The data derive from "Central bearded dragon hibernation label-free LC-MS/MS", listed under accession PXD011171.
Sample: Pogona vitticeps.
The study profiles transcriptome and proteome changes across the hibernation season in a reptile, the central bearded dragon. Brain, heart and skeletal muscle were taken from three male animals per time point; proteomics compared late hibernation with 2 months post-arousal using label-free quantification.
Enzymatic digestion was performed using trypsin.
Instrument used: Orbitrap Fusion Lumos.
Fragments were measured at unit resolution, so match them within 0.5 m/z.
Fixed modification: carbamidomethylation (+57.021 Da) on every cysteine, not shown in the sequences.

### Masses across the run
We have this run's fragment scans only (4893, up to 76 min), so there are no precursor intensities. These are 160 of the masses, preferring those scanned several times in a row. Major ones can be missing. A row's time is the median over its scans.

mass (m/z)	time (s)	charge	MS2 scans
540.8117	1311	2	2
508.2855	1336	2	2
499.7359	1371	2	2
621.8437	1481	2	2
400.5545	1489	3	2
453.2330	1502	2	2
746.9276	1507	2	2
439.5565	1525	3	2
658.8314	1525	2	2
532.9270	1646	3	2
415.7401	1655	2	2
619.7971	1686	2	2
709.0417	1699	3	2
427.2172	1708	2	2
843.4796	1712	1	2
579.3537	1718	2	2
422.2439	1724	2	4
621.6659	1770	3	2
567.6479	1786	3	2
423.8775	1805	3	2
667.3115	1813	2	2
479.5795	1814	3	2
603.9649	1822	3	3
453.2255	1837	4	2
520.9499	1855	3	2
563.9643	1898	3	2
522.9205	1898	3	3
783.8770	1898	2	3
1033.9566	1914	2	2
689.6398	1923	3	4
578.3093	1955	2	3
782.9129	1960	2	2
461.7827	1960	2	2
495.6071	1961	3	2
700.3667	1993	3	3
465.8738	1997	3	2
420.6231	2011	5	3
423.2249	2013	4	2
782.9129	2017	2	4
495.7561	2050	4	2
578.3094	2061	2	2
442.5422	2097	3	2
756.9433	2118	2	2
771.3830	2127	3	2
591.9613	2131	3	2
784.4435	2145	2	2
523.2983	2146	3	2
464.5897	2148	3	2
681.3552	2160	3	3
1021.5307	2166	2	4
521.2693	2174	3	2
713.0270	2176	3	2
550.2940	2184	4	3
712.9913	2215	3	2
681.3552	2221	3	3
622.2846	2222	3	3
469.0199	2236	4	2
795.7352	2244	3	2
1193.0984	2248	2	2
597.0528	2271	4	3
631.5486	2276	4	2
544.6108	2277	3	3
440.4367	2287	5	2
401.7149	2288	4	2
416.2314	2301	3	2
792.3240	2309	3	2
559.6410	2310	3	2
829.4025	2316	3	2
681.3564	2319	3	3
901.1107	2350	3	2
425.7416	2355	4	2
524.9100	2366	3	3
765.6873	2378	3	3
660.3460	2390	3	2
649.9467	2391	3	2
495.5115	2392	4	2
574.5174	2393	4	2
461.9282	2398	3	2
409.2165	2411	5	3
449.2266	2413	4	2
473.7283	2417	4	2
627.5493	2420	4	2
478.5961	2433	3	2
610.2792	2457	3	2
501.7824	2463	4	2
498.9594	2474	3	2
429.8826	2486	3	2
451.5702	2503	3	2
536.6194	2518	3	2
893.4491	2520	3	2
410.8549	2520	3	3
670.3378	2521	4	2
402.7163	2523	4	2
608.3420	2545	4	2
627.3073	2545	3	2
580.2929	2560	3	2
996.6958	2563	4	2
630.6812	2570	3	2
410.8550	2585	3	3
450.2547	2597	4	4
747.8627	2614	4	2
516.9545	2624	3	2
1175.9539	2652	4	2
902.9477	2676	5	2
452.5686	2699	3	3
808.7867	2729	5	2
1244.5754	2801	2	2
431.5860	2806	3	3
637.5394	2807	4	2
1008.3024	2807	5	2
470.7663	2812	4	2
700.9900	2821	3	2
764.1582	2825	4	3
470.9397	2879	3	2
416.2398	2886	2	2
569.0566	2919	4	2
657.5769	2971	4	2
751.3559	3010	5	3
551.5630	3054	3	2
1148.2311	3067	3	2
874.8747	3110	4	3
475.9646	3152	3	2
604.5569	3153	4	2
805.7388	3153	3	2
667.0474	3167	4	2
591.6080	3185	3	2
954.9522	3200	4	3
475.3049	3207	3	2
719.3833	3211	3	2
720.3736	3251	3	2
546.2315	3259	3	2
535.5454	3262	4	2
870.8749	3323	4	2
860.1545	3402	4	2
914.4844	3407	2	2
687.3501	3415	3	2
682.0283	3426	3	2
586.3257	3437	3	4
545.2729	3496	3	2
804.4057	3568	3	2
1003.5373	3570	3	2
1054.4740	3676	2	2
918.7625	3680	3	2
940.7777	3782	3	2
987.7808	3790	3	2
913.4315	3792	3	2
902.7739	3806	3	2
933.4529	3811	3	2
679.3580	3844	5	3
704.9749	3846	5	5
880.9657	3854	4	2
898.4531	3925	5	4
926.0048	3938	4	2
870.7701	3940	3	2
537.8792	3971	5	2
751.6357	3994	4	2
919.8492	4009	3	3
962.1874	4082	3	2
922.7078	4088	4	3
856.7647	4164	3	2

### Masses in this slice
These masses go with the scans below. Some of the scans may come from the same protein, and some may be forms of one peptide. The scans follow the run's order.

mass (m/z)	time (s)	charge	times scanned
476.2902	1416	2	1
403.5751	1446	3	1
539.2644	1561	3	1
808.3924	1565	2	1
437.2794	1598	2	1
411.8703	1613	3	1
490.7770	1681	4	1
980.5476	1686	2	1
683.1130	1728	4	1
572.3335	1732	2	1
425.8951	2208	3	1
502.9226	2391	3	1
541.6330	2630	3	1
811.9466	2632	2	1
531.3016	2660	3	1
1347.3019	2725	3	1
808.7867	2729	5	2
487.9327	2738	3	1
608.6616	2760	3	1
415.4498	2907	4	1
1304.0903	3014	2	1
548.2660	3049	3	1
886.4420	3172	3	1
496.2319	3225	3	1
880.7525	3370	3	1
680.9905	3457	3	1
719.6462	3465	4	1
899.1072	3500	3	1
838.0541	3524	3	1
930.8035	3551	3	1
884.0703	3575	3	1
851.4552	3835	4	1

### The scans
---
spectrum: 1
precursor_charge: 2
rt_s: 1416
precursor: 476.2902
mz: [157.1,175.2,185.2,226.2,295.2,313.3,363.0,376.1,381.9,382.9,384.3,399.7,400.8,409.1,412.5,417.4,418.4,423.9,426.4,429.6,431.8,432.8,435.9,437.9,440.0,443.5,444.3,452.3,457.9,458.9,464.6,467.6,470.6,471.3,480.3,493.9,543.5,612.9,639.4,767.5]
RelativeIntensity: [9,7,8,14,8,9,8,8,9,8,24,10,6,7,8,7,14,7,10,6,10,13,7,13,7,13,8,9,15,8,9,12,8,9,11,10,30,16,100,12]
Assigned peaks:
a2 or y1-H2O	157.1
y1	175.2
b2	185.2
b3-H2O	295.2
b3	313.3
y7^2+	384.3
y8^2+	432.8
prec-H2O^2+	467.6
y4	471.3
y6	639.4
y7	767.5
Candidate: SPKPAPAKR - 0.98
Protein: Microtubule-associated protein 1A isoform X1 (MAP1A, A0ABM5EWX5)

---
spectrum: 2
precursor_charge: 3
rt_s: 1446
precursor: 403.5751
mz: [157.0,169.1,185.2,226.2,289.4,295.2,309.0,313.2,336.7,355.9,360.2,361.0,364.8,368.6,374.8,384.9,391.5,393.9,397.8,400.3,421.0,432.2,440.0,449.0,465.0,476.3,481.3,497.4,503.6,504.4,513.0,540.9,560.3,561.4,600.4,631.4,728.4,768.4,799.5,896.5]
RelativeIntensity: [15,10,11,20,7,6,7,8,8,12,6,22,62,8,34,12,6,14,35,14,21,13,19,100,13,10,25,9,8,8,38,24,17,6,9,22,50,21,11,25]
Against scan 1, this peptide measures about 257.14 Da heavier. Recurring here: that scan's b2 and b3. Shifted by that mass, divided by the ion's charge: that scan's y1 to 432.2 (y3 here), y4 to 728.4 (y6 here), y6 to 896.5 (y8 here), y7^2+ to 513.0 (y9^2+ here).
Assigned peaks:
a2 or b3^2+	157.0
b2	185.2
b3-H2O	295.2
b3	313.2
y6-H2O^2+	355.9
y6^2+	364.8
y10^3+	374.8
prec-H2O^3+	397.8
y7^2+	400.3
y3	432.2
y8-H2O^2+	440.0
y8^2+	449.0
b5	481.3
y9^2+	513.0
y4	560.3
y5	631.4
y6	728.4
y7	799.5
y8	896.5
Candidate: SPKPAPAKREK - 0.99
Protein: Microtubule-associated protein 1A isoform X1 (MAP1A, A0ABM5EWX5)

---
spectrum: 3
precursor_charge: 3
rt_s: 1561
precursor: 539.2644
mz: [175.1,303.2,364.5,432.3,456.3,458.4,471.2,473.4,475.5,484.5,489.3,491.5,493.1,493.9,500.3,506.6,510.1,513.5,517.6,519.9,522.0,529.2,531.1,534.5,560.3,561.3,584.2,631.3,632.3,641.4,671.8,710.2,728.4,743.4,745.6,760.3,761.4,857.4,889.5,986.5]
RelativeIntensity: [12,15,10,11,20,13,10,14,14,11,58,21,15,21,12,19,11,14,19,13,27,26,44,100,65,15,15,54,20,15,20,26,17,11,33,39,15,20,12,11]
Assigned peaks:
y1	175.1
y2	303.2
b8^2+	364.5
y3	432.3
b5	456.3
y4-H2O	471.2
y4	489.3
b11-H2O^2+	519.9
b11^2+	529.2
y5	560.3
y5 13C	561.3
y6	631.3
y6 13C	632.3
b7	641.4
b8	728.4
y7-NH3	743.4
y7	760.3
y7 13C	761.4
Candidate: KAGQAQGSQEAAGEQR - 0.99
Protein: Microtubule-associated protein 1A isoform X1 (MAP1A, A0ABM5EWX5)

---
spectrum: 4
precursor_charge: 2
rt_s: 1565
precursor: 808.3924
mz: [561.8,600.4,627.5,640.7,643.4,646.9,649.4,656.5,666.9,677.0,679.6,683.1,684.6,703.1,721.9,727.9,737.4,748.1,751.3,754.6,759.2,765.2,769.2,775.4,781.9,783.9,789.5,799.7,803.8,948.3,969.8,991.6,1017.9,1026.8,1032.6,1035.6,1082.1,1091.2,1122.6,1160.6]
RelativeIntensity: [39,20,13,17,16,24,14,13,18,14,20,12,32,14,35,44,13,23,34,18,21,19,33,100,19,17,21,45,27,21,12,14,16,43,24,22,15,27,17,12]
Assigned peaks:
prec-H2O^2+	799.7
y10	1032.6
y11	1160.6
Candidate: KAGQAQGSQEAAGEQR - 0.60
Protein: Microtubule-associated protein 1A isoform X1 (MAP1A, A0ABM5EWX5), if the peptide is right

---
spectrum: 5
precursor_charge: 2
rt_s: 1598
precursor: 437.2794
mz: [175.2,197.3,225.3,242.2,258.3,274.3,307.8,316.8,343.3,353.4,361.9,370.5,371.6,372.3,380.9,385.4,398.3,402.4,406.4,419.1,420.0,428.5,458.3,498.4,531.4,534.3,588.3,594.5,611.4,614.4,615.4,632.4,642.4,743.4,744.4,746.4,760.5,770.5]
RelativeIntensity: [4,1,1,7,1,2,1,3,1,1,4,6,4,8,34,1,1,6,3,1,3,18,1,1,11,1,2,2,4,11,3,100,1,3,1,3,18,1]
Assigned peaks:
y1	175.2
b2	242.2
y2	274.3
y5^2+	316.8
y6^2+	380.9
y3	402.4
prec-H2O^2+	428.5
y4	531.4
y5-H2O	614.4
y5	632.4
y6-NH3	743.4
y6-NH3 13C	744.4
y6	760.5
Candidate: IKTEKVR - 0.99
Protein: Microtubule-associated protein 1A isoform X1 (MAP1A, A0ABM5EWX5)

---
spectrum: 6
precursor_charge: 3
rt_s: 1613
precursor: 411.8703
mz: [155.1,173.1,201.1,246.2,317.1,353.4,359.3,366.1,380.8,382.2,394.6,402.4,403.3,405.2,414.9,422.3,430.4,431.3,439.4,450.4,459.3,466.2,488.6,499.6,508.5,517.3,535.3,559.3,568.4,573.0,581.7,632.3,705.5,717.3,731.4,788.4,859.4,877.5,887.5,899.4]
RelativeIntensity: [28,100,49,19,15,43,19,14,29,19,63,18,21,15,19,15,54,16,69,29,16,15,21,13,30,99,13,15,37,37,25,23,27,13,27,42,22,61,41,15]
Assigned peaks:
a2	173.1
b2	201.1
y2	246.2
y3	317.1
y6^2+	353.4
b8^2+	402.4
y8^2+	439.4
b9-H2O^2+	450.4
b9^2+	459.3
y9^2+	488.6
y10^2+	517.3
b11-H2O^2+	535.3
y5	568.4
y11^2+	581.7
y6	705.5
y8	877.5
b9-H2O	899.4
Candidate: AEGVGDHHNAVK - 0.99
Protein: Calpain-11 (CAPN11, A0A6J0SWJ2)

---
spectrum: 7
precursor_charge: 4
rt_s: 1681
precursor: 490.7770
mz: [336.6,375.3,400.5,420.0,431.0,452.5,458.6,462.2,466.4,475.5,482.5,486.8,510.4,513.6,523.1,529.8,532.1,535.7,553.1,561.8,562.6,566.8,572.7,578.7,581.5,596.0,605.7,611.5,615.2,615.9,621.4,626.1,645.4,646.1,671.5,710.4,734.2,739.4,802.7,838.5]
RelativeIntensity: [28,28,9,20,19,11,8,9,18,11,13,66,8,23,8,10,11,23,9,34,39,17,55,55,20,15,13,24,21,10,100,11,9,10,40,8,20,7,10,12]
Assigned peaks:
y7^2+	400.5
b7^2+	420.0
y4	475.5
y9^2+	513.6
y10^2+	561.8
y15^3+	578.7
b10^2+ or b5	581.5
y16^3+	621.4
y11^2+	626.1
b11^2+	645.4
y6	671.5
b6	710.4
y13^2+	734.2
y14^2+	802.7
b7	838.5
Candidate: VKEHSEKPPEKPVKAEK - 0.99
Protein: Microtubule-associated protein 1A isoform X1 (MAP1A, A0ABM5EWX5)

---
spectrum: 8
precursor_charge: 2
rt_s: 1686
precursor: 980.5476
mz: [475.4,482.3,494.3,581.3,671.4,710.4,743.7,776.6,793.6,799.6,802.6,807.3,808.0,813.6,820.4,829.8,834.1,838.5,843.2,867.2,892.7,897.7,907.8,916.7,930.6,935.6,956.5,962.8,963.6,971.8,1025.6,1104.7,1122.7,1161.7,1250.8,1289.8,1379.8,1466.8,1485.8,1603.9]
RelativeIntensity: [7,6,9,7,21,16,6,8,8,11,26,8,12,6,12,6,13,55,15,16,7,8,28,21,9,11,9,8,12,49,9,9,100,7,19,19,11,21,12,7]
Same neutral mass as scan 7, in a different charge state and at about the same time. Recurring here: scan 7's b6, b7, y4, y6 and y14^2+.
Assigned peaks:
y4	475.4
b4	494.3
b5	581.3
y6	671.4
b6	710.4
b13^2+	743.7
y14-H2O^2+	793.6
y7	799.6
y14^2+	802.6
b7-H2O	820.4
b7	838.5
b15^2+	843.2
y15^2+	867.2
b16^2+	907.8
b8	935.6
prec-H2O^2+	971.8
y9	1025.6
y10-H2O	1104.7
y10	1122.7
b10	1161.7
y11	1250.8
b11	1289.8
y12	1379.8
y13	1466.8
b13	1485.8
y14	1603.9
Candidate: VKEHSEKPPEKPVKAEK - 0.99
Protein: Microtubule-associated protein 1A isoform X1 (MAP1A, A0ABM5EWX5)

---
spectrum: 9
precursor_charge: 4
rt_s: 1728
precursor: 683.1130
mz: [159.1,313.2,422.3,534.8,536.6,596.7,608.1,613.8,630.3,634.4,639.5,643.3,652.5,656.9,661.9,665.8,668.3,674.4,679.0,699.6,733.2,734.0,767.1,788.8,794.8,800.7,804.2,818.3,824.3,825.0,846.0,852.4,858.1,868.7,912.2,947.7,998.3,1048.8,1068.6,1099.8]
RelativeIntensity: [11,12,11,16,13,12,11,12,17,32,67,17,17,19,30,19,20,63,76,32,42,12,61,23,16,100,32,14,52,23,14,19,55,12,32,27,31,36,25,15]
Assigned peaks:
b2	159.1
b4-H2O	313.2
y10^2+	534.8
y15^3+	536.6
b19^3+	630.3
b7 or y12^2+	634.4
y6	643.3
y19^3+	665.8
y20^3+	699.6
y21^3+	733.2
b16^2+ or y22^3+	767.1
y23^3+	800.7
y15^2+	804.2
b9-H2O or y24-H2O^3+	818.3
y24^3+	824.3
y25^3+	858.1
y16^2+	868.7
y17^2+	912.2
y18^2+	947.7
y19^2+	998.3
y20^2+	1048.8
y10	1068.6
Candidate: SATATTTTTASEPNKAKPEAKPAEAKK - 0.99
Protein: Gamma-aminobutyric acid receptor subunit alpha-2 (GABRA2, A0ABM5GI27)

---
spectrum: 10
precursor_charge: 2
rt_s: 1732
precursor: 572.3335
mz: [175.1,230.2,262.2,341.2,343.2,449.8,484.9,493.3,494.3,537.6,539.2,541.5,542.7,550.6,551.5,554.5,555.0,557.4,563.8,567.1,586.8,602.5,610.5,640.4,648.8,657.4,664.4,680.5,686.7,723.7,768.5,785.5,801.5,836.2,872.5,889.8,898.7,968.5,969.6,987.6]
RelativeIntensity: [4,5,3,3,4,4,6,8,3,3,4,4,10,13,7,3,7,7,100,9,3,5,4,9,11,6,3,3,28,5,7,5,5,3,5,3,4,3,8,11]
Assigned peaks:
y1	175.1
b4-H2O	341.2
y3	343.2
y8^2+	449.8
y9^2+	493.3
prec-H2O^2+	563.8
y6-NH3	640.4
y6	657.4
y7-NH3	768.5
y7	785.5
b8	801.5
b9	872.5
y8	898.7
y9-NH3	968.5
b10	969.6
Candidate: SASLKTGRAPR - 0.99
Protein: Microtubule-associated protein 1A isoform X1 (MAP1A, A0ABM5EWX5)

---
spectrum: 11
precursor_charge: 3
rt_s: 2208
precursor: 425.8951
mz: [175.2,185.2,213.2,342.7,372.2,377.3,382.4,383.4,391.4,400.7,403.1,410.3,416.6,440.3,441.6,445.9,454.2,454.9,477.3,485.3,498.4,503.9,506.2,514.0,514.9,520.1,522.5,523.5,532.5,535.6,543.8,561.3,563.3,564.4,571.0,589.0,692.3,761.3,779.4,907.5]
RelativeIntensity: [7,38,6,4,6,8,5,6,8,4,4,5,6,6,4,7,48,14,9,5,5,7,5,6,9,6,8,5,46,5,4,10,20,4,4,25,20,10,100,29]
Assigned peaks:
y1	175.2
a2	185.2
b2	213.2
y8^2+	454.2
y9^2+	503.9
y4	506.2
y10^2+	532.5
y5	563.3
y5 13C	564.4
y11^2+	589.0
y6	692.3
y7-H2O	761.3
y7	779.4
y8	907.5
Candidate: VIGVKSEGEMAR - 0.99
Protein: Rab GDP dissociation inhibitor (GDI1, A0A6J0TM46)

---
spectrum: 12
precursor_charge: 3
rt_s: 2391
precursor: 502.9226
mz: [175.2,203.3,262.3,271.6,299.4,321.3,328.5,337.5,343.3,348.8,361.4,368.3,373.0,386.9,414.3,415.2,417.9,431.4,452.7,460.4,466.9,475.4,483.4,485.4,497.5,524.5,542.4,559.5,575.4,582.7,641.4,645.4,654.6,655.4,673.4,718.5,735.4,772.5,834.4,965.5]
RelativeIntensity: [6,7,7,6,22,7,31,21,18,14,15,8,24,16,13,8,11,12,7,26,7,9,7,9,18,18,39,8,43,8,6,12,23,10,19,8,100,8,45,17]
Assigned peaks:
y1	175.2
y2	262.3
b5^2+	271.6
b6-H2O^2+	328.5
b6^2+	337.5
b3 or y3-H2O	343.3
y3	361.4
y6^2+	368.3
b7^2+	386.9
b4	414.3
y7^2+	417.9
y4	460.4
b8^2+	466.9
y8^2+	483.4
b9^2+	524.5
b5	542.4
y5	575.4
y10^2+	582.7
b6	673.4
y6	735.4
b7	772.5
y7	834.4
y8	965.5
Candidate: RADAKMVCDVVSR - 0.99
Protein: Guanine nucleotide-binding protein G(o) subunit alpha (GNAO1, A0ABM5EV72)

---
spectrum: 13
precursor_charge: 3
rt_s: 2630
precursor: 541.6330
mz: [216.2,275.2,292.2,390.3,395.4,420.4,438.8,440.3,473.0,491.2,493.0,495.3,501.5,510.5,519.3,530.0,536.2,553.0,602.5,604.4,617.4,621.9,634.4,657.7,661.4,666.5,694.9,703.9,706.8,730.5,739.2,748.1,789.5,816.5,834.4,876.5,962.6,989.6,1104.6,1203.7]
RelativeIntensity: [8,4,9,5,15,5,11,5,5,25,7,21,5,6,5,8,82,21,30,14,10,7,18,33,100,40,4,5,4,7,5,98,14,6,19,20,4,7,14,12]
Assigned peaks:
b2-NH3	275.2
b2	292.2
y3	390.3
y7^2+	395.4
b3	420.4
y8^2+	438.8
b8-H2O^2+	473.0
y4	491.2
y9^2+	495.3
b9^2+	510.5
b4	519.3
y10^2+	553.0
y11^2+	602.5
y5	604.4
b11^2+ or b5-NH3	617.4
b5	634.4
y12-H2O^2+	657.7
y6	661.4
y12^2+	666.5
b6-NH3	730.5
y13-H2O^2+	739.2
y13^2+	748.1
y7	789.5
b7-H2O	816.5
b7	834.4
y8	876.5
b8	962.6
y9	989.6
y10	1104.6
y11	1203.7
Candidate: KYQVDLSKGLTNTR - 0.99
Protein: Sodium/potassium-transporting ATPase subunit alpha (LOC110081459, A0ABM5F4D5)

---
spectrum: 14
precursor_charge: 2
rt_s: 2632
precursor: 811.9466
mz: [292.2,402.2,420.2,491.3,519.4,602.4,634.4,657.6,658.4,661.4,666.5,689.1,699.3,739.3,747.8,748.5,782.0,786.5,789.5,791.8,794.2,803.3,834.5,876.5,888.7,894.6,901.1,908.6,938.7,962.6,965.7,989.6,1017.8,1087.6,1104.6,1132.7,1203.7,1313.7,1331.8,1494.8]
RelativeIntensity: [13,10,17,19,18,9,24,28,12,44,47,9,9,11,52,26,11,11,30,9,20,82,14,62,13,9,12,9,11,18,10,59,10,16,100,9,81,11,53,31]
The same neutral mass as scan 13, at another charge and at about the same time. Shared peaks include scan 13's y7, y8, y9, y10, y11, y11^2+, y12^2+ and y13^2+.
Assigned peaks:
b2	292.2
b3-H2O	402.2
b3	420.2
y4	491.3
b4	519.4
y11^2+	602.4
b5	634.4
y6	661.4
y12^2+	666.5
y13^2+	747.8
y7	789.5
prec-H2O^2+	803.3
b7	834.5
y8	876.5
b8	962.6
y9	989.6
y10-NH3	1087.6
y10	1104.6
b10	1132.7
y11	1203.7
y12-H2O	1313.7
y12	1331.8
y13	1494.8
Candidate: KYQVDLSKGLTNTR - 0.99
Protein: Sodium/potassium-transporting ATPase subunit alpha (LOC110081459, A0ABM5F4D5)

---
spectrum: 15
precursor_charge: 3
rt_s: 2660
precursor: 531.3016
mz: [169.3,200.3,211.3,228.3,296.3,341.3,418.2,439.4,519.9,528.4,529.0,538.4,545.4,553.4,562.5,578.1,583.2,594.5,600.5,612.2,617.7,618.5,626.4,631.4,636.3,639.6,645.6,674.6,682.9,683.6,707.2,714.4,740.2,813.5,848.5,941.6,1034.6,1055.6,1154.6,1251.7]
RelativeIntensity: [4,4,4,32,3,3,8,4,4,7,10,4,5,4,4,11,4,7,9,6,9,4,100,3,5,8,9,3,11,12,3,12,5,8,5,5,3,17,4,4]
Assigned peaks:
b2	228.3
b3	341.3
y9^2+	528.4
b10^2+	545.4
y10^2+	578.1
y5	600.5
y11-H2O^2+ or y11-NH3^2+	617.7
y11^2+	626.4
y12^2+	682.9
y6	714.4
y13^2+	740.2
y7	813.5
y8	941.6
y9	1055.6
y10	1154.6
y11	1251.7
Candidate: LNIPVNQVNPREAK - 0.99
Protein: Sodium/potassium-transporting ATPase subunit alpha (LOC110081459, A0ABM5F4D5)

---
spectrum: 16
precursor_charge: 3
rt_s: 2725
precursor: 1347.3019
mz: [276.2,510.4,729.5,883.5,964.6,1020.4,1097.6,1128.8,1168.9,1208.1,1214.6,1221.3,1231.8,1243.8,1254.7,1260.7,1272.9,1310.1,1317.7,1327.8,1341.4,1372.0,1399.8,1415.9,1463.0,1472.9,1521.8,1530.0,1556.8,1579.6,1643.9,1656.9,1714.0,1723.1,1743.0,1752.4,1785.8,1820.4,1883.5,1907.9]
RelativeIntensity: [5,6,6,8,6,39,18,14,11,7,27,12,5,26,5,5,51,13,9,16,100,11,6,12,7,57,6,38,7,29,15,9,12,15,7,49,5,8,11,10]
Assigned peaks:
y2	276.2
a5	510.4
y6	729.5
b8	883.5
b9-H2O	964.6
y27^3+ or y17^2+	1020.4
b10	1097.6
y32-H2O^3+	1208.1
y21^2+	1221.3
y10	1243.8
y35^3+	1310.1
prec-H2O^3+	1341.4
y24^2+	1372.0
y27^2+	1530.0
y13	1556.8
y28^2+	1579.6
b16	1656.9
y30^2+	1723.1
y31-H2O^2+	1743.0
b17	1785.8
y32^2+	1820.4
Candidate: IISSHGCKVDNSSLTGESEPQTRSPEFTHENPLETR - 0.90
Protein: Sodium/potassium-transporting ATPase subunit alpha (LOC110081459, A0ABM5F4D5)

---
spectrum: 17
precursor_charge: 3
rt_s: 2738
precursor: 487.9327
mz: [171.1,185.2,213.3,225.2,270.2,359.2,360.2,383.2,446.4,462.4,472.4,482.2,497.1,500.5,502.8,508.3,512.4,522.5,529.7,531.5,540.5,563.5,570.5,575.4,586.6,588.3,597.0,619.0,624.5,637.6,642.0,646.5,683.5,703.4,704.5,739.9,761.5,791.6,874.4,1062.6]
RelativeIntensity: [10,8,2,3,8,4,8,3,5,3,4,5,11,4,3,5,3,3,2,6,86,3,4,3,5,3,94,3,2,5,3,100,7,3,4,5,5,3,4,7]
Assigned peaks:
b2	171.1
b3	270.2
y6^2+	360.2
b4	383.2
y8^2+	446.4
y4	462.4
y9^2+	497.1
y10^2+	540.5
y5	563.5
y11^2+	597.0
y12^2+	646.5
Candidate: GIVISTGDRTVMGR - 0.99
Protein: Sodium/potassium-transporting ATPase subunit alpha (LOC110081459, A0ABM5F4D5)

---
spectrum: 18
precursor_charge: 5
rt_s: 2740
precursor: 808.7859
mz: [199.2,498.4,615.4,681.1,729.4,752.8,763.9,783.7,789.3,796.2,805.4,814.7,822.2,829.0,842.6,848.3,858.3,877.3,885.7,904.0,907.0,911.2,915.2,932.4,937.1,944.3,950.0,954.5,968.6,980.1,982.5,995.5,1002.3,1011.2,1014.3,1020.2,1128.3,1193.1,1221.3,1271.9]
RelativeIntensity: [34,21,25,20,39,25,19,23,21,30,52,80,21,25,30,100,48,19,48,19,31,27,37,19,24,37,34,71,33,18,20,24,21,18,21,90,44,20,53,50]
Assigned peaks:
a2	199.2
y8^2+	498.4
y5	615.4
y6	729.4
y19^3+	752.8
prec-H2O^5+	805.4
y21^3+	814.7
b16^2+ or b23^3+	829.0
y22^3+	848.3
y7	858.3
y24^3+	915.2
b18^2+	937.1
y25^3+	944.3
b9	982.5
y8	995.5
y17^2+ or y27^3+	1020.2
y19^2+	1128.3
y20^2+	1193.1
y21^2+	1221.3
y22^2+	1271.9
Candidate: IISSHGCKVDNSSLTGESEPQTRSPEFTHENPLETR - 0.90
Protein: Sodium/potassium-transporting ATPase subunit alpha (LOC110081459, A0ABM5F4D5)

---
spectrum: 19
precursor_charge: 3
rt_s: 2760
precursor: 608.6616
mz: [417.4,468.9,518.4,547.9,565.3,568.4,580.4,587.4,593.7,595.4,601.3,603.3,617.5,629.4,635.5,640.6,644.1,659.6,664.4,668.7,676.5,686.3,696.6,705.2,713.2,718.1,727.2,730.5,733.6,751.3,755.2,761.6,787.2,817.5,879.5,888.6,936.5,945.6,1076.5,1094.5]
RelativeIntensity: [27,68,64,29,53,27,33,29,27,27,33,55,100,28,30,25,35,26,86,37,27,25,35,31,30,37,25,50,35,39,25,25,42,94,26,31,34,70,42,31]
Assigned peaks:
y4	417.4
b9^2+	468.9
y5	518.4
b11^2+	547.9
b5	565.3
b12-H2O^2+	595.4
y6	617.5
b6	664.4
y7	730.5
b7	751.3
b16^2+	761.6
y8	817.5
b8	879.5
y9	888.6
b9	936.5
y10	945.6
b11	1094.5
Candidate: HIQN[Deamidated]AVSQGASIVTGGKR - 0.60; or HIQ[Deamidated]NAVSQGASIVTGGKR - 0.35
Protein: Succinate-semialdehyde dehydrogenase (ALDH5A1, A0A6J0SLG5)

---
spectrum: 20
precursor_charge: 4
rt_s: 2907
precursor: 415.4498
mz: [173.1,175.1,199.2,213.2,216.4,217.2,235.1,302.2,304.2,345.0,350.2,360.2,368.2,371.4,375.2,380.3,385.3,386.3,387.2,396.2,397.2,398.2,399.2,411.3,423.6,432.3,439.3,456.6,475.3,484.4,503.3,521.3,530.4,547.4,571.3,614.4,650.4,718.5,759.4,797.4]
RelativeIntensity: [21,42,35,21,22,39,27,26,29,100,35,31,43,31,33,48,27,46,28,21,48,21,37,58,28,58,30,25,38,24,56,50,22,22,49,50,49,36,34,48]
Assigned peaks:
y1	175.1
b2	304.2
b3	375.2
y9^3+	386.3
prec-H2O^4+	411.3
y7^2+	456.6
b5	503.3
y4	521.3
y8^2+	530.4
y10^2+	614.4
y5	650.4
y6	797.4
Candidate: RM[Oxidation]AGAPFDFESMKR - 0.99
Protein: Rab GDP dissociation inhibitor (GDI1, A0A6J0TM46)

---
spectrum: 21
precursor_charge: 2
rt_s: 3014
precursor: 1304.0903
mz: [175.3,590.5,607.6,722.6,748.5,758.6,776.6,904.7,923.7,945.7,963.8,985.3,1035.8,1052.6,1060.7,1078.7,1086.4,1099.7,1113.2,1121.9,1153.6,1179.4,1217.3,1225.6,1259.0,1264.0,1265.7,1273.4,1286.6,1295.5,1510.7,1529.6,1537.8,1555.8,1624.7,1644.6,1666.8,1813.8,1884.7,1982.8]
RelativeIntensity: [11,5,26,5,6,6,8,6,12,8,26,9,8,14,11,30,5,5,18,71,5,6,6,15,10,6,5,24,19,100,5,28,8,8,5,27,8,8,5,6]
Assigned peaks:
y1	175.3
y4-NH3	590.5
y4	607.6
y5	722.6
a7	748.5
b7-H2O	758.6
b7	776.6
b8	923.7
y7-H2O	945.7
y7	963.8
y15^2+	985.3
y16^2+	1035.8
b9	1052.6
y8-H2O	1060.7
y8	1078.7
y17^2+	1086.4
y18^2+	1121.9
b10	1153.6
y19^2+	1179.4
b20^2+	1217.3
prec-H2O^2+	1295.5
b13	1529.6
y12-H2O	1537.8
y12	1555.8
b14	1644.6
y13-H2O	1666.8
b17-H2O	1982.8
Candidate: SYDATTHFETTCDDIKDIYRR - 0.99
Protein: Rab GDP dissociation inhibitor (GDI1, A0A6J0TM46)

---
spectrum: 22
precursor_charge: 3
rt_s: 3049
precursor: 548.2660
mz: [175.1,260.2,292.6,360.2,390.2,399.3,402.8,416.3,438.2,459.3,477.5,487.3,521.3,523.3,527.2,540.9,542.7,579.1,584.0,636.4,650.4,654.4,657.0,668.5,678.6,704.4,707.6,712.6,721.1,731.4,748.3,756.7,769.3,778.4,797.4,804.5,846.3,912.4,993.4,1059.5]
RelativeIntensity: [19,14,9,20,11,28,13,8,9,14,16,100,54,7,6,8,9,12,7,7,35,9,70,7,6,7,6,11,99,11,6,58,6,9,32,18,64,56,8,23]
Compared with scan 20, this peptide measures about 15.99 Da lighter. Recurring here: scan 20's y1, y4, y5 and y6. Moved by the same mass: that scan's b5 to 487.3.
Assigned peaks:
y1	175.1
a2	260.2
b6^2+	292.6
y6^2+	399.3
a5	459.3
b5	487.3
y4	521.3
prec-H2O^3+	542.7
y9^2+	579.1
y5	650.4
y12^2+	678.6
b7	731.4
y6	797.4
b8	846.3
y7	912.4
b9	993.4
y8	1059.5
Candidate: RMAGAPFDFESMKR - 0.99
Protein: Rab GDP dissociation inhibitor (GDI1, A0A6J0TM46)

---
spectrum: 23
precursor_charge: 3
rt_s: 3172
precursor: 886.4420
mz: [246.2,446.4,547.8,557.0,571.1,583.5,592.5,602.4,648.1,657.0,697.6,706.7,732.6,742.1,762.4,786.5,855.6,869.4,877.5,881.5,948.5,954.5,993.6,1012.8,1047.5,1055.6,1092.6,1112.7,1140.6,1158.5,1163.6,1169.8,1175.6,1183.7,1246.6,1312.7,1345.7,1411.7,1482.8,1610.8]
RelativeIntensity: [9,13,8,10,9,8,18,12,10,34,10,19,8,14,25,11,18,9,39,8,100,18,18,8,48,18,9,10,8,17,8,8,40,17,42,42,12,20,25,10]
Assigned peaks:
y2	246.2
y4	446.4
b11-H2O^2+	547.8
b11^2+	557.0
b12-H2O^2+	583.5
b12^2+	592.5
y6	602.4
b13-H2O^2+	648.1
b13^2+	657.0
b14-H2O^2+	697.6
b14^2+	706.7
b15^2+	742.1
y7	762.4
b7	786.5
b17^2+	855.6
y8	877.5
y9	948.5
b9	954.5
y20^2+	993.6
y10	1047.5
b10	1055.6
b11	1112.7
y11-NH3	1158.5
y23^2+	1169.8
y11	1175.6
b12	1183.7
y12	1246.6
b13	1312.7
y13	1345.7
b14	1411.7
b15	1482.8
b16	1610.8
Candidate: ATFPVRNPATGAEVAQVADCGVAEAR - 0.99
Protein: Succinate-semialdehyde dehydrogenase (ALDH5A1, A0A6J0SLG5)

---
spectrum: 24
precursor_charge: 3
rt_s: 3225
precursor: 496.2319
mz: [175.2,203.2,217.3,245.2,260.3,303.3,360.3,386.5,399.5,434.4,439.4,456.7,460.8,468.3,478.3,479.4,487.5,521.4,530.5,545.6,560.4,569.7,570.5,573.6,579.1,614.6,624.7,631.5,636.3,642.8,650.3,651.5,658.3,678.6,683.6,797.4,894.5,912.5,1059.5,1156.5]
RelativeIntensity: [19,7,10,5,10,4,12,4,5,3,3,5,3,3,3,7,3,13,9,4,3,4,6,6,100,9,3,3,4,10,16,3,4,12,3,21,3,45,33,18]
Compared with scan 22, this peptide measures about 156.10 Da lighter. The peaks in common include scan 22's y4, y5, y6, y6^2+, y7, y8, y9^2+ and y12^2+.
Assigned peaks:
y1	175.2
b2	203.2
b3	260.3
y2	303.3
y9^3+	386.5
y6^2+	399.5
y3	434.4
y7^2+	456.7
y4	521.4
y8^2+	530.5
y9^2+	579.1
y10^2+	614.6
y11^2+	642.8
y5	650.3
y5 13C	651.5
y12^2+	678.6
y6	797.4
y7-H2O	894.5
y7	912.5
y8	1059.5
y9	1156.5
Candidate: MAGAPFDFESMKR - 0.99
Protein: Rab GDP dissociation inhibitor (GDI1, A0A6J0TM46)

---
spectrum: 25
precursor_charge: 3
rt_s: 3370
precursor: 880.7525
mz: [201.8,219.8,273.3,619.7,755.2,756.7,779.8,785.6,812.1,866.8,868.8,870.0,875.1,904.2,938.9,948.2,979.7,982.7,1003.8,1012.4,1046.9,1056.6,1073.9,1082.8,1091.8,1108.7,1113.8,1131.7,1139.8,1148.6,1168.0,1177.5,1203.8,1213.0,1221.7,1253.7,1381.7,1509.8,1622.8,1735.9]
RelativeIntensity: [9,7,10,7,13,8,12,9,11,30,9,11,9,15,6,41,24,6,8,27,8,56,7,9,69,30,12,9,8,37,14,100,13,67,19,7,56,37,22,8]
Assigned peaks:
y3^2+	201.8
y5	619.7
y12^2+	755.2
y6 or y21-NH3^3+	779.8
y13^2+	812.1
y7	866.8
y14^2+	868.8
prec-H2O^3+	875.1
y15^2+	904.2
y16-H2O^2+	938.9
y8	979.7
y17^2+	1012.4
y18-H2O^2+	1046.9
y9	1108.7
b12-H2O	1113.8
b12	1131.7
y20-H2O^2+	1139.8
y20^2+	1148.6
y21^2+	1177.5
y10-H2O or y22-H2O^2+	1203.8
y22^2+	1213.0
y10	1221.7
y11	1381.7
y12	1509.8
y13	1622.8
y14	1735.9
Candidate: DTAGDASESALLKCIELSCGCVRK - 0.99
Protein: Sodium/potassium-transporting ATPase subunit alpha (LOC110081459, A0ABM5F4D5)

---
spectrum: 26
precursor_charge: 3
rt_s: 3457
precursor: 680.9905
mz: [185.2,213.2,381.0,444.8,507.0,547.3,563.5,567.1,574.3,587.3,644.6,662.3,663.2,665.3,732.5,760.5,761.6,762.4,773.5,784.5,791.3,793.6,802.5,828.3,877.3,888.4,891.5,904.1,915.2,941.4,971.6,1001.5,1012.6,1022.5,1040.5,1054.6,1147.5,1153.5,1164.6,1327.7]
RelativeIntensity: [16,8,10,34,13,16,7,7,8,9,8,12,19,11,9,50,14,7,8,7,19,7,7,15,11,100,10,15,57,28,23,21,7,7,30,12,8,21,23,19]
Assigned peaks:
a2	185.2
b2	213.2
y7^2+	444.8
y4	547.3
y9-NH3^2+ or y9-H2O^2+	574.3
y5	662.3
y6-H2O	773.5
y6	791.3
b7 or y13-H2O^2+	877.3
y7	888.4
y14^2+	915.2
y15^2+	971.6
y8	1001.5
b8-H2O	1022.5
b8	1040.5
b9	1153.5
y9	1164.6
y10	1327.7
Candidate: VLGFCHYYLPEDQFPR - 0.99
Protein: Sodium/potassium-transporting ATPase subunit alpha (LOC110081459, A0ABM5F4D5)

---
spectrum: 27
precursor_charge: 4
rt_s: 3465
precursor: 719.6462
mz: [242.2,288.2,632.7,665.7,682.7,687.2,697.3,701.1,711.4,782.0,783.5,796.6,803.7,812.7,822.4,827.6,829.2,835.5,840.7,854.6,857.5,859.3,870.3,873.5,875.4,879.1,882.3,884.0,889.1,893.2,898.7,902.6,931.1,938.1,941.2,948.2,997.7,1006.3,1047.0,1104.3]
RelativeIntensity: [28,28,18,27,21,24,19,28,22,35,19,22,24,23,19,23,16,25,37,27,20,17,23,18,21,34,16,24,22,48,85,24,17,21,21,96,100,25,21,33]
Assigned peaks:
b2	242.2
y2	288.2
y19^3+	665.7
b7	783.5
y15^2+	812.7
y16^2+	870.3
y25^3+	879.1
b8	882.3
y17^2+	898.7
y18^2+	948.2
y19^2+	997.7
y20^2+	1047.0
y21^2+	1104.3
Candidate: IQINAENVVVGDLVEVKGGDRVPADLR - 0.90
Protein: Sodium/potassium-transporting ATPase subunit alpha (LOC110081459, A0ABM5F4D5)

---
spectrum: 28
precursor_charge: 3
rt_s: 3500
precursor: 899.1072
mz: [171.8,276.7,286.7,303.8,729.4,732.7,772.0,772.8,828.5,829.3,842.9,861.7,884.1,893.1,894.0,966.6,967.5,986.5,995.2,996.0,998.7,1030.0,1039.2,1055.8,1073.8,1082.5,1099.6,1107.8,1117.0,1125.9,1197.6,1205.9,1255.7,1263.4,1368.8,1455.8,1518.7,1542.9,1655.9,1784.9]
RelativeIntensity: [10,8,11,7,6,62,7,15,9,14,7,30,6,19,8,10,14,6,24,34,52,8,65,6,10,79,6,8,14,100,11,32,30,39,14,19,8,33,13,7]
Assigned peaks:
y6	732.7
y13^2+	772.0
y14^2+	828.5
y7	861.7
y15-H2O^2+	884.1
y16^2+	966.6
y17^2+	995.2
y8	998.7
y19^2+	1082.5
y20-H2O^2+ or y20-NH3^2+	1117.0
y20^2+	1125.9
y21^2+	1205.9
y10	1255.7
y22^2+	1263.4
y11	1368.8
y12	1455.8
y13	1542.9
y14	1655.9
y15	1784.9
Candidate: GLDCSSSGFELSSLEKHEPSILFR - 0.99
Protein: Microtubule-associated protein 1A isoform X1 (MAP1A, A0ABM5EWX5)

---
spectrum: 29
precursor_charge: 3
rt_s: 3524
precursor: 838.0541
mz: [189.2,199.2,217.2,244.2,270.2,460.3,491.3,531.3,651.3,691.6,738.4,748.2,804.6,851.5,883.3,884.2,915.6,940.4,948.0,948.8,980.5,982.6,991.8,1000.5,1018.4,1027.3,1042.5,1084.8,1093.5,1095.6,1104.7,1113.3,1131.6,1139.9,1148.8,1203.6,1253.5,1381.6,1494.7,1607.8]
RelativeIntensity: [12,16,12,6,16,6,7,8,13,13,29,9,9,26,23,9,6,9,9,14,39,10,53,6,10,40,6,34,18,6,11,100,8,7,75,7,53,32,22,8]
Against scan 25, the neutral mass is about 128.10 Da lighter. Shared peaks include scan 25's b12. Shifted by that mass: that scan's y5 to 491.3 (y4 here), y7 to 738.4 (y6 here), y8 to 851.5 (y7 here), y9 to 980.5 (y8 here), y10 to 1093.5 (y9 here).
Assigned peaks:
a2	189.2
b2-H2O	199.2
b2	217.2
b3-H2O	270.2
b5	460.3
y4	491.3
b6	531.3
y5	651.3
y11^2+	691.6
y6	738.4
y12^2+	748.2
y13^2+	804.6
y7	851.5
y15^2+	883.3
y16^2+	948.0
y8	980.5
y17-H2O^2+	982.6
y17^2+	991.8
b11-H2O	1000.5
b11 or y18-H2O^2+	1018.4
y18^2+	1027.3
y19^2+	1084.8
y9	1093.5
y20^2+	1113.3
b12	1131.6
y21^2+	1148.8
y10	1253.5
y11	1381.6
y12	1494.7
y13	1607.8
Candidate: DTAGDASESALLKCIELSCGCVR - 0.99
Protein: Sodium/potassium-transporting ATPase subunit alpha (LOC110081459, A0ABM5F4D5)

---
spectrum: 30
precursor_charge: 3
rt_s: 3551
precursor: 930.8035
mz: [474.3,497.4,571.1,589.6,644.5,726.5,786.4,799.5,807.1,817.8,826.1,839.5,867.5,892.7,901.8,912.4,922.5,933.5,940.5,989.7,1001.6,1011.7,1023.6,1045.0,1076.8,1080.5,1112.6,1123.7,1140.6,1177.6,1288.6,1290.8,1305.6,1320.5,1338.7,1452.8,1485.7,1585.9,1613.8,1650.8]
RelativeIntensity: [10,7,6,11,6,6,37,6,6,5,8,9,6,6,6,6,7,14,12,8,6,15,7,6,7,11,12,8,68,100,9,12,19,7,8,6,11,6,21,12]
Assigned peaks:
b11^2+	571.1
y11^2+	589.6
b7	726.5
y8	786.4
y15^2+	826.1
b8	839.5
b9-H2O	922.5
y9	933.5
b9	940.5
b10	1011.7
y10	1080.5
a11	1112.6
b11	1140.6
y11	1177.6
y12-NH3	1288.6
y12	1305.6
b13	1338.7
y13	1452.8
b14	1485.7
b15	1613.8
y15	1650.8
Candidate: QGRPSSLLTAEPTFQPFFPNAGQGSR - 0.90
Protein: Microtubule-associated protein 1A isoform X1 (MAP1A, A0ABM5EWX5)

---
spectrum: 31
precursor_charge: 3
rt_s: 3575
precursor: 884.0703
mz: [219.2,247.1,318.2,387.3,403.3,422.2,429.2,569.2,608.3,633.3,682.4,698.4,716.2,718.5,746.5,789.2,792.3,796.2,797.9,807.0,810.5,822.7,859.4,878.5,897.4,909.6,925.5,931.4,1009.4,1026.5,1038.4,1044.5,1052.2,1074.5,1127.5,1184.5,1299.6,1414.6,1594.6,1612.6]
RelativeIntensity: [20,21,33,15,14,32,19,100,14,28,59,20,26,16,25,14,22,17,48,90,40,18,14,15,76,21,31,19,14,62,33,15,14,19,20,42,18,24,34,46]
Assigned peaks:
a2	219.2
b2	247.1
b3	318.2
a4	403.3
y3	422.2
y4	569.2
b6	633.3
y5	682.4
a7	718.5
b7	746.5
y6-H2O	792.3
y14-H2O^2+	797.9
y14^2+	807.0
y6	810.5
y7	897.4
b8	909.6
y17^2+ or y8-NH3	1009.4
y8	1026.5
b9	1038.4
y9	1127.5
y10	1184.5
y11	1299.6
y12	1414.6
y14	1612.6
Candidate: FVAISDIYEPTDDGTESQIFCSR - 0.99
Protein: Rab GDP dissociation inhibitor (GDI1, A0A6J0TM46)

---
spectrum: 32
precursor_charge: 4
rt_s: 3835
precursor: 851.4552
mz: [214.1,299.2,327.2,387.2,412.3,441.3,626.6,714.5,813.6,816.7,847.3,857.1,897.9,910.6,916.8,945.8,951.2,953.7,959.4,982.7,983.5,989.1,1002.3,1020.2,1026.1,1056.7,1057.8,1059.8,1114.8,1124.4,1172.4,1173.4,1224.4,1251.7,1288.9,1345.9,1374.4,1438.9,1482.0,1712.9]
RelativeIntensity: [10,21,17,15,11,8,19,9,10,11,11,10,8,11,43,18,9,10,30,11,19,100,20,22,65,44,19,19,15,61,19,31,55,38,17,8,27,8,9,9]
Compared with scan 15, this peptide measures about 1810.91 Da heavier. The peaks in common include that scan's y6, y7, y11 and y11^2+.
Assigned peaks:
b3	214.1
a4	299.2
b4	327.2
a5	412.3
y11^2+	626.6
y6	714.5
y7	813.6
y22^3+	816.7
prec-H2O^4+	847.3
y25^3+	916.8
y17^2+	945.8
y18^2+	1002.3
b20^2+	1020.2
y28^3+	1026.1
y19^2+	1059.8
y20^2+	1124.4
y21^2+	1173.4
y22^2+	1224.4
y11	1251.7
y23^2+	1288.9
y24^2+	1345.9
y25^2+	1374.4
y26^2+	1438.9
Candidate: GVGIISEGNETVEDIAARLNIPVNQVNPREAK - 0.99
Protein: Sodium/potassium-transporting ATPase subunit alpha (LOC110081459, A0ABM5F4D5)

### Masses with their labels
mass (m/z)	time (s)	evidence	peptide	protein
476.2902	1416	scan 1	SPKPAPAKR	MAP1A
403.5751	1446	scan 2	SPKPAPAKREK	MAP1A
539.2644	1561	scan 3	KAGQAQGSQEAAGEQR	MAP1A
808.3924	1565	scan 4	KAGQAQGSQEAAGEQR (uncertain)	MAP1A, if the peptide is right
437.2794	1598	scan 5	IKTEKVR	MAP1A
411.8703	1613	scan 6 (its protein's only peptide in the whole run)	AEGVGDHHNAVK	CAPN11 (rests on one peptide)
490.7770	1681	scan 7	VKEHSEKPPEKPVKAEK	MAP1A
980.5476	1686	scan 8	VKEHSEKPPEKPVKAEK	MAP1A
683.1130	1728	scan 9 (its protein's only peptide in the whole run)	SATATTTTTASEPNKAKPEAKPAEAKK	GABRA2 (rests on one peptide)
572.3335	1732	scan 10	SASLKTGRAPR	MAP1A
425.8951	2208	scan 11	VIGVKSEGEMAR	GDI1
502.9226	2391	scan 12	RADAKMVCDVVSR	GNAO1
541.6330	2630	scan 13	KYQVDLSKGLTNTR	Sodium/potassium-transporting ATPase subunit alpha (A0ABM5F4D5)
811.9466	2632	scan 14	KYQVDLSKGLTNTR	Sodium/potassium-transporting ATPase subunit alpha (A0ABM5F4D5)
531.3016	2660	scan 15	LNIPVNQVNPREAK	Sodium/potassium-transporting ATPase subunit alpha (A0ABM5F4D5)
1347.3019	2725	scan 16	IISSHGCKVDNSSLTGESEPQTRSPEFTHENPLETR	Sodium/potassium-transporting ATPase subunit alpha (A0ABM5F4D5)
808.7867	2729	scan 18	IISSHGCKVDNSSLTGESEPQTRSPEFTHENPLETR	Sodium/potassium-transporting ATPase subunit alpha (A0ABM5F4D5)
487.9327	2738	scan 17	GIVISTGDRTVMGR	Sodium/potassium-transporting ATPase subunit alpha (A0ABM5F4D5)
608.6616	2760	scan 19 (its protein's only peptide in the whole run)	HIQN[Deamidated]AVSQGASIVTGGKR (site uncertain)	ALDH5A1 (rests on one peptide)
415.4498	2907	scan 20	RM[Oxidation]AGAPFDFESMKR	GDI1
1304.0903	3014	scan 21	SYDATTHFETTCDDIKDIYRR	GDI1
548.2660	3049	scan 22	RMAGAPFDFESMKR	GDI1
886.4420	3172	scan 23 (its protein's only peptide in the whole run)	ATFPVRNPATGAEVAQVADCGVAEAR	ALDH5A1 (rests on one peptide)
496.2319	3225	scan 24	MAGAPFDFESMKR	GDI1
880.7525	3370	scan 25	DTAGDASESALLKCIELSCGCVRK	Sodium/potassium-transporting ATPase subunit alpha (A0ABM5F4D5)
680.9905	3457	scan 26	VLGFCHYYLPEDQFPR	Sodium/potassium-transporting ATPase subunit alpha (A0ABM5F4D5)
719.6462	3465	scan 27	IQINAENVVVGDLVEVKGGDRVPADLR	Sodium/potassium-transporting ATPase subunit alpha (A0ABM5F4D5)
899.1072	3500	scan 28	GLDCSSSGFELSSLEKHEPSILFR	MAP1A
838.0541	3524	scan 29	DTAGDASESALLKCIELSCGCVR	Sodium/potassium-transporting ATPase subunit alpha (A0ABM5F4D5)
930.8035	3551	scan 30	QGRPSSLLTAEPTFQPFFPNAGQGSR	MAP1A
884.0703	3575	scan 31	FVAISDIYEPTDDGTESQIFCSR	GDI1
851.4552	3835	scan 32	GVGIISEGNETVEDIAARLNIPVNQVNPREAK	Sodium/potassium-transporting ATPase subunit alpha (A0ABM5F4D5)

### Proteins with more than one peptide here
- Scans 1, 2, 3, 5, 7, 8, 10, 28 and 30: 8 peptides of Microtubule-associated protein 1A isoform X1 (MAP1A, A0ABM5EWX5). These scans cover residues 573-589, 695-701, 721-736, 2082-2092, 2395-2418, 2666-2691 and 2923-2933 of its 3096 residues. Scan 4 may belong here too.
- Scans 11, 20, 21, 22, 24 and 31: 5 peptides of Rab GDP dissociation inhibitor (GDI1, A0A6J0TM46). These scans cover residues 265-276 and 380-436 of its 447 residues.
- Scans 13, 14, 15, 16, 17, 18, 25, 26, 27, 29 and 32: 9 peptides of Sodium/potassium-transporting ATPase subunit alpha (LOC110081459, A0ABM5F4D5). These scans cover residues 59-72, 183-245, 261-274, 451-474, 556-571 and 634-665 of its 1027 residues.
- Scans 19 and 23: 2 peptides of Succinate-semialdehyde dehydrogenase (ALDH5A1, A0A6J0SLG5). These scans cover residues 66-91 and 387-404 of its 527 residues.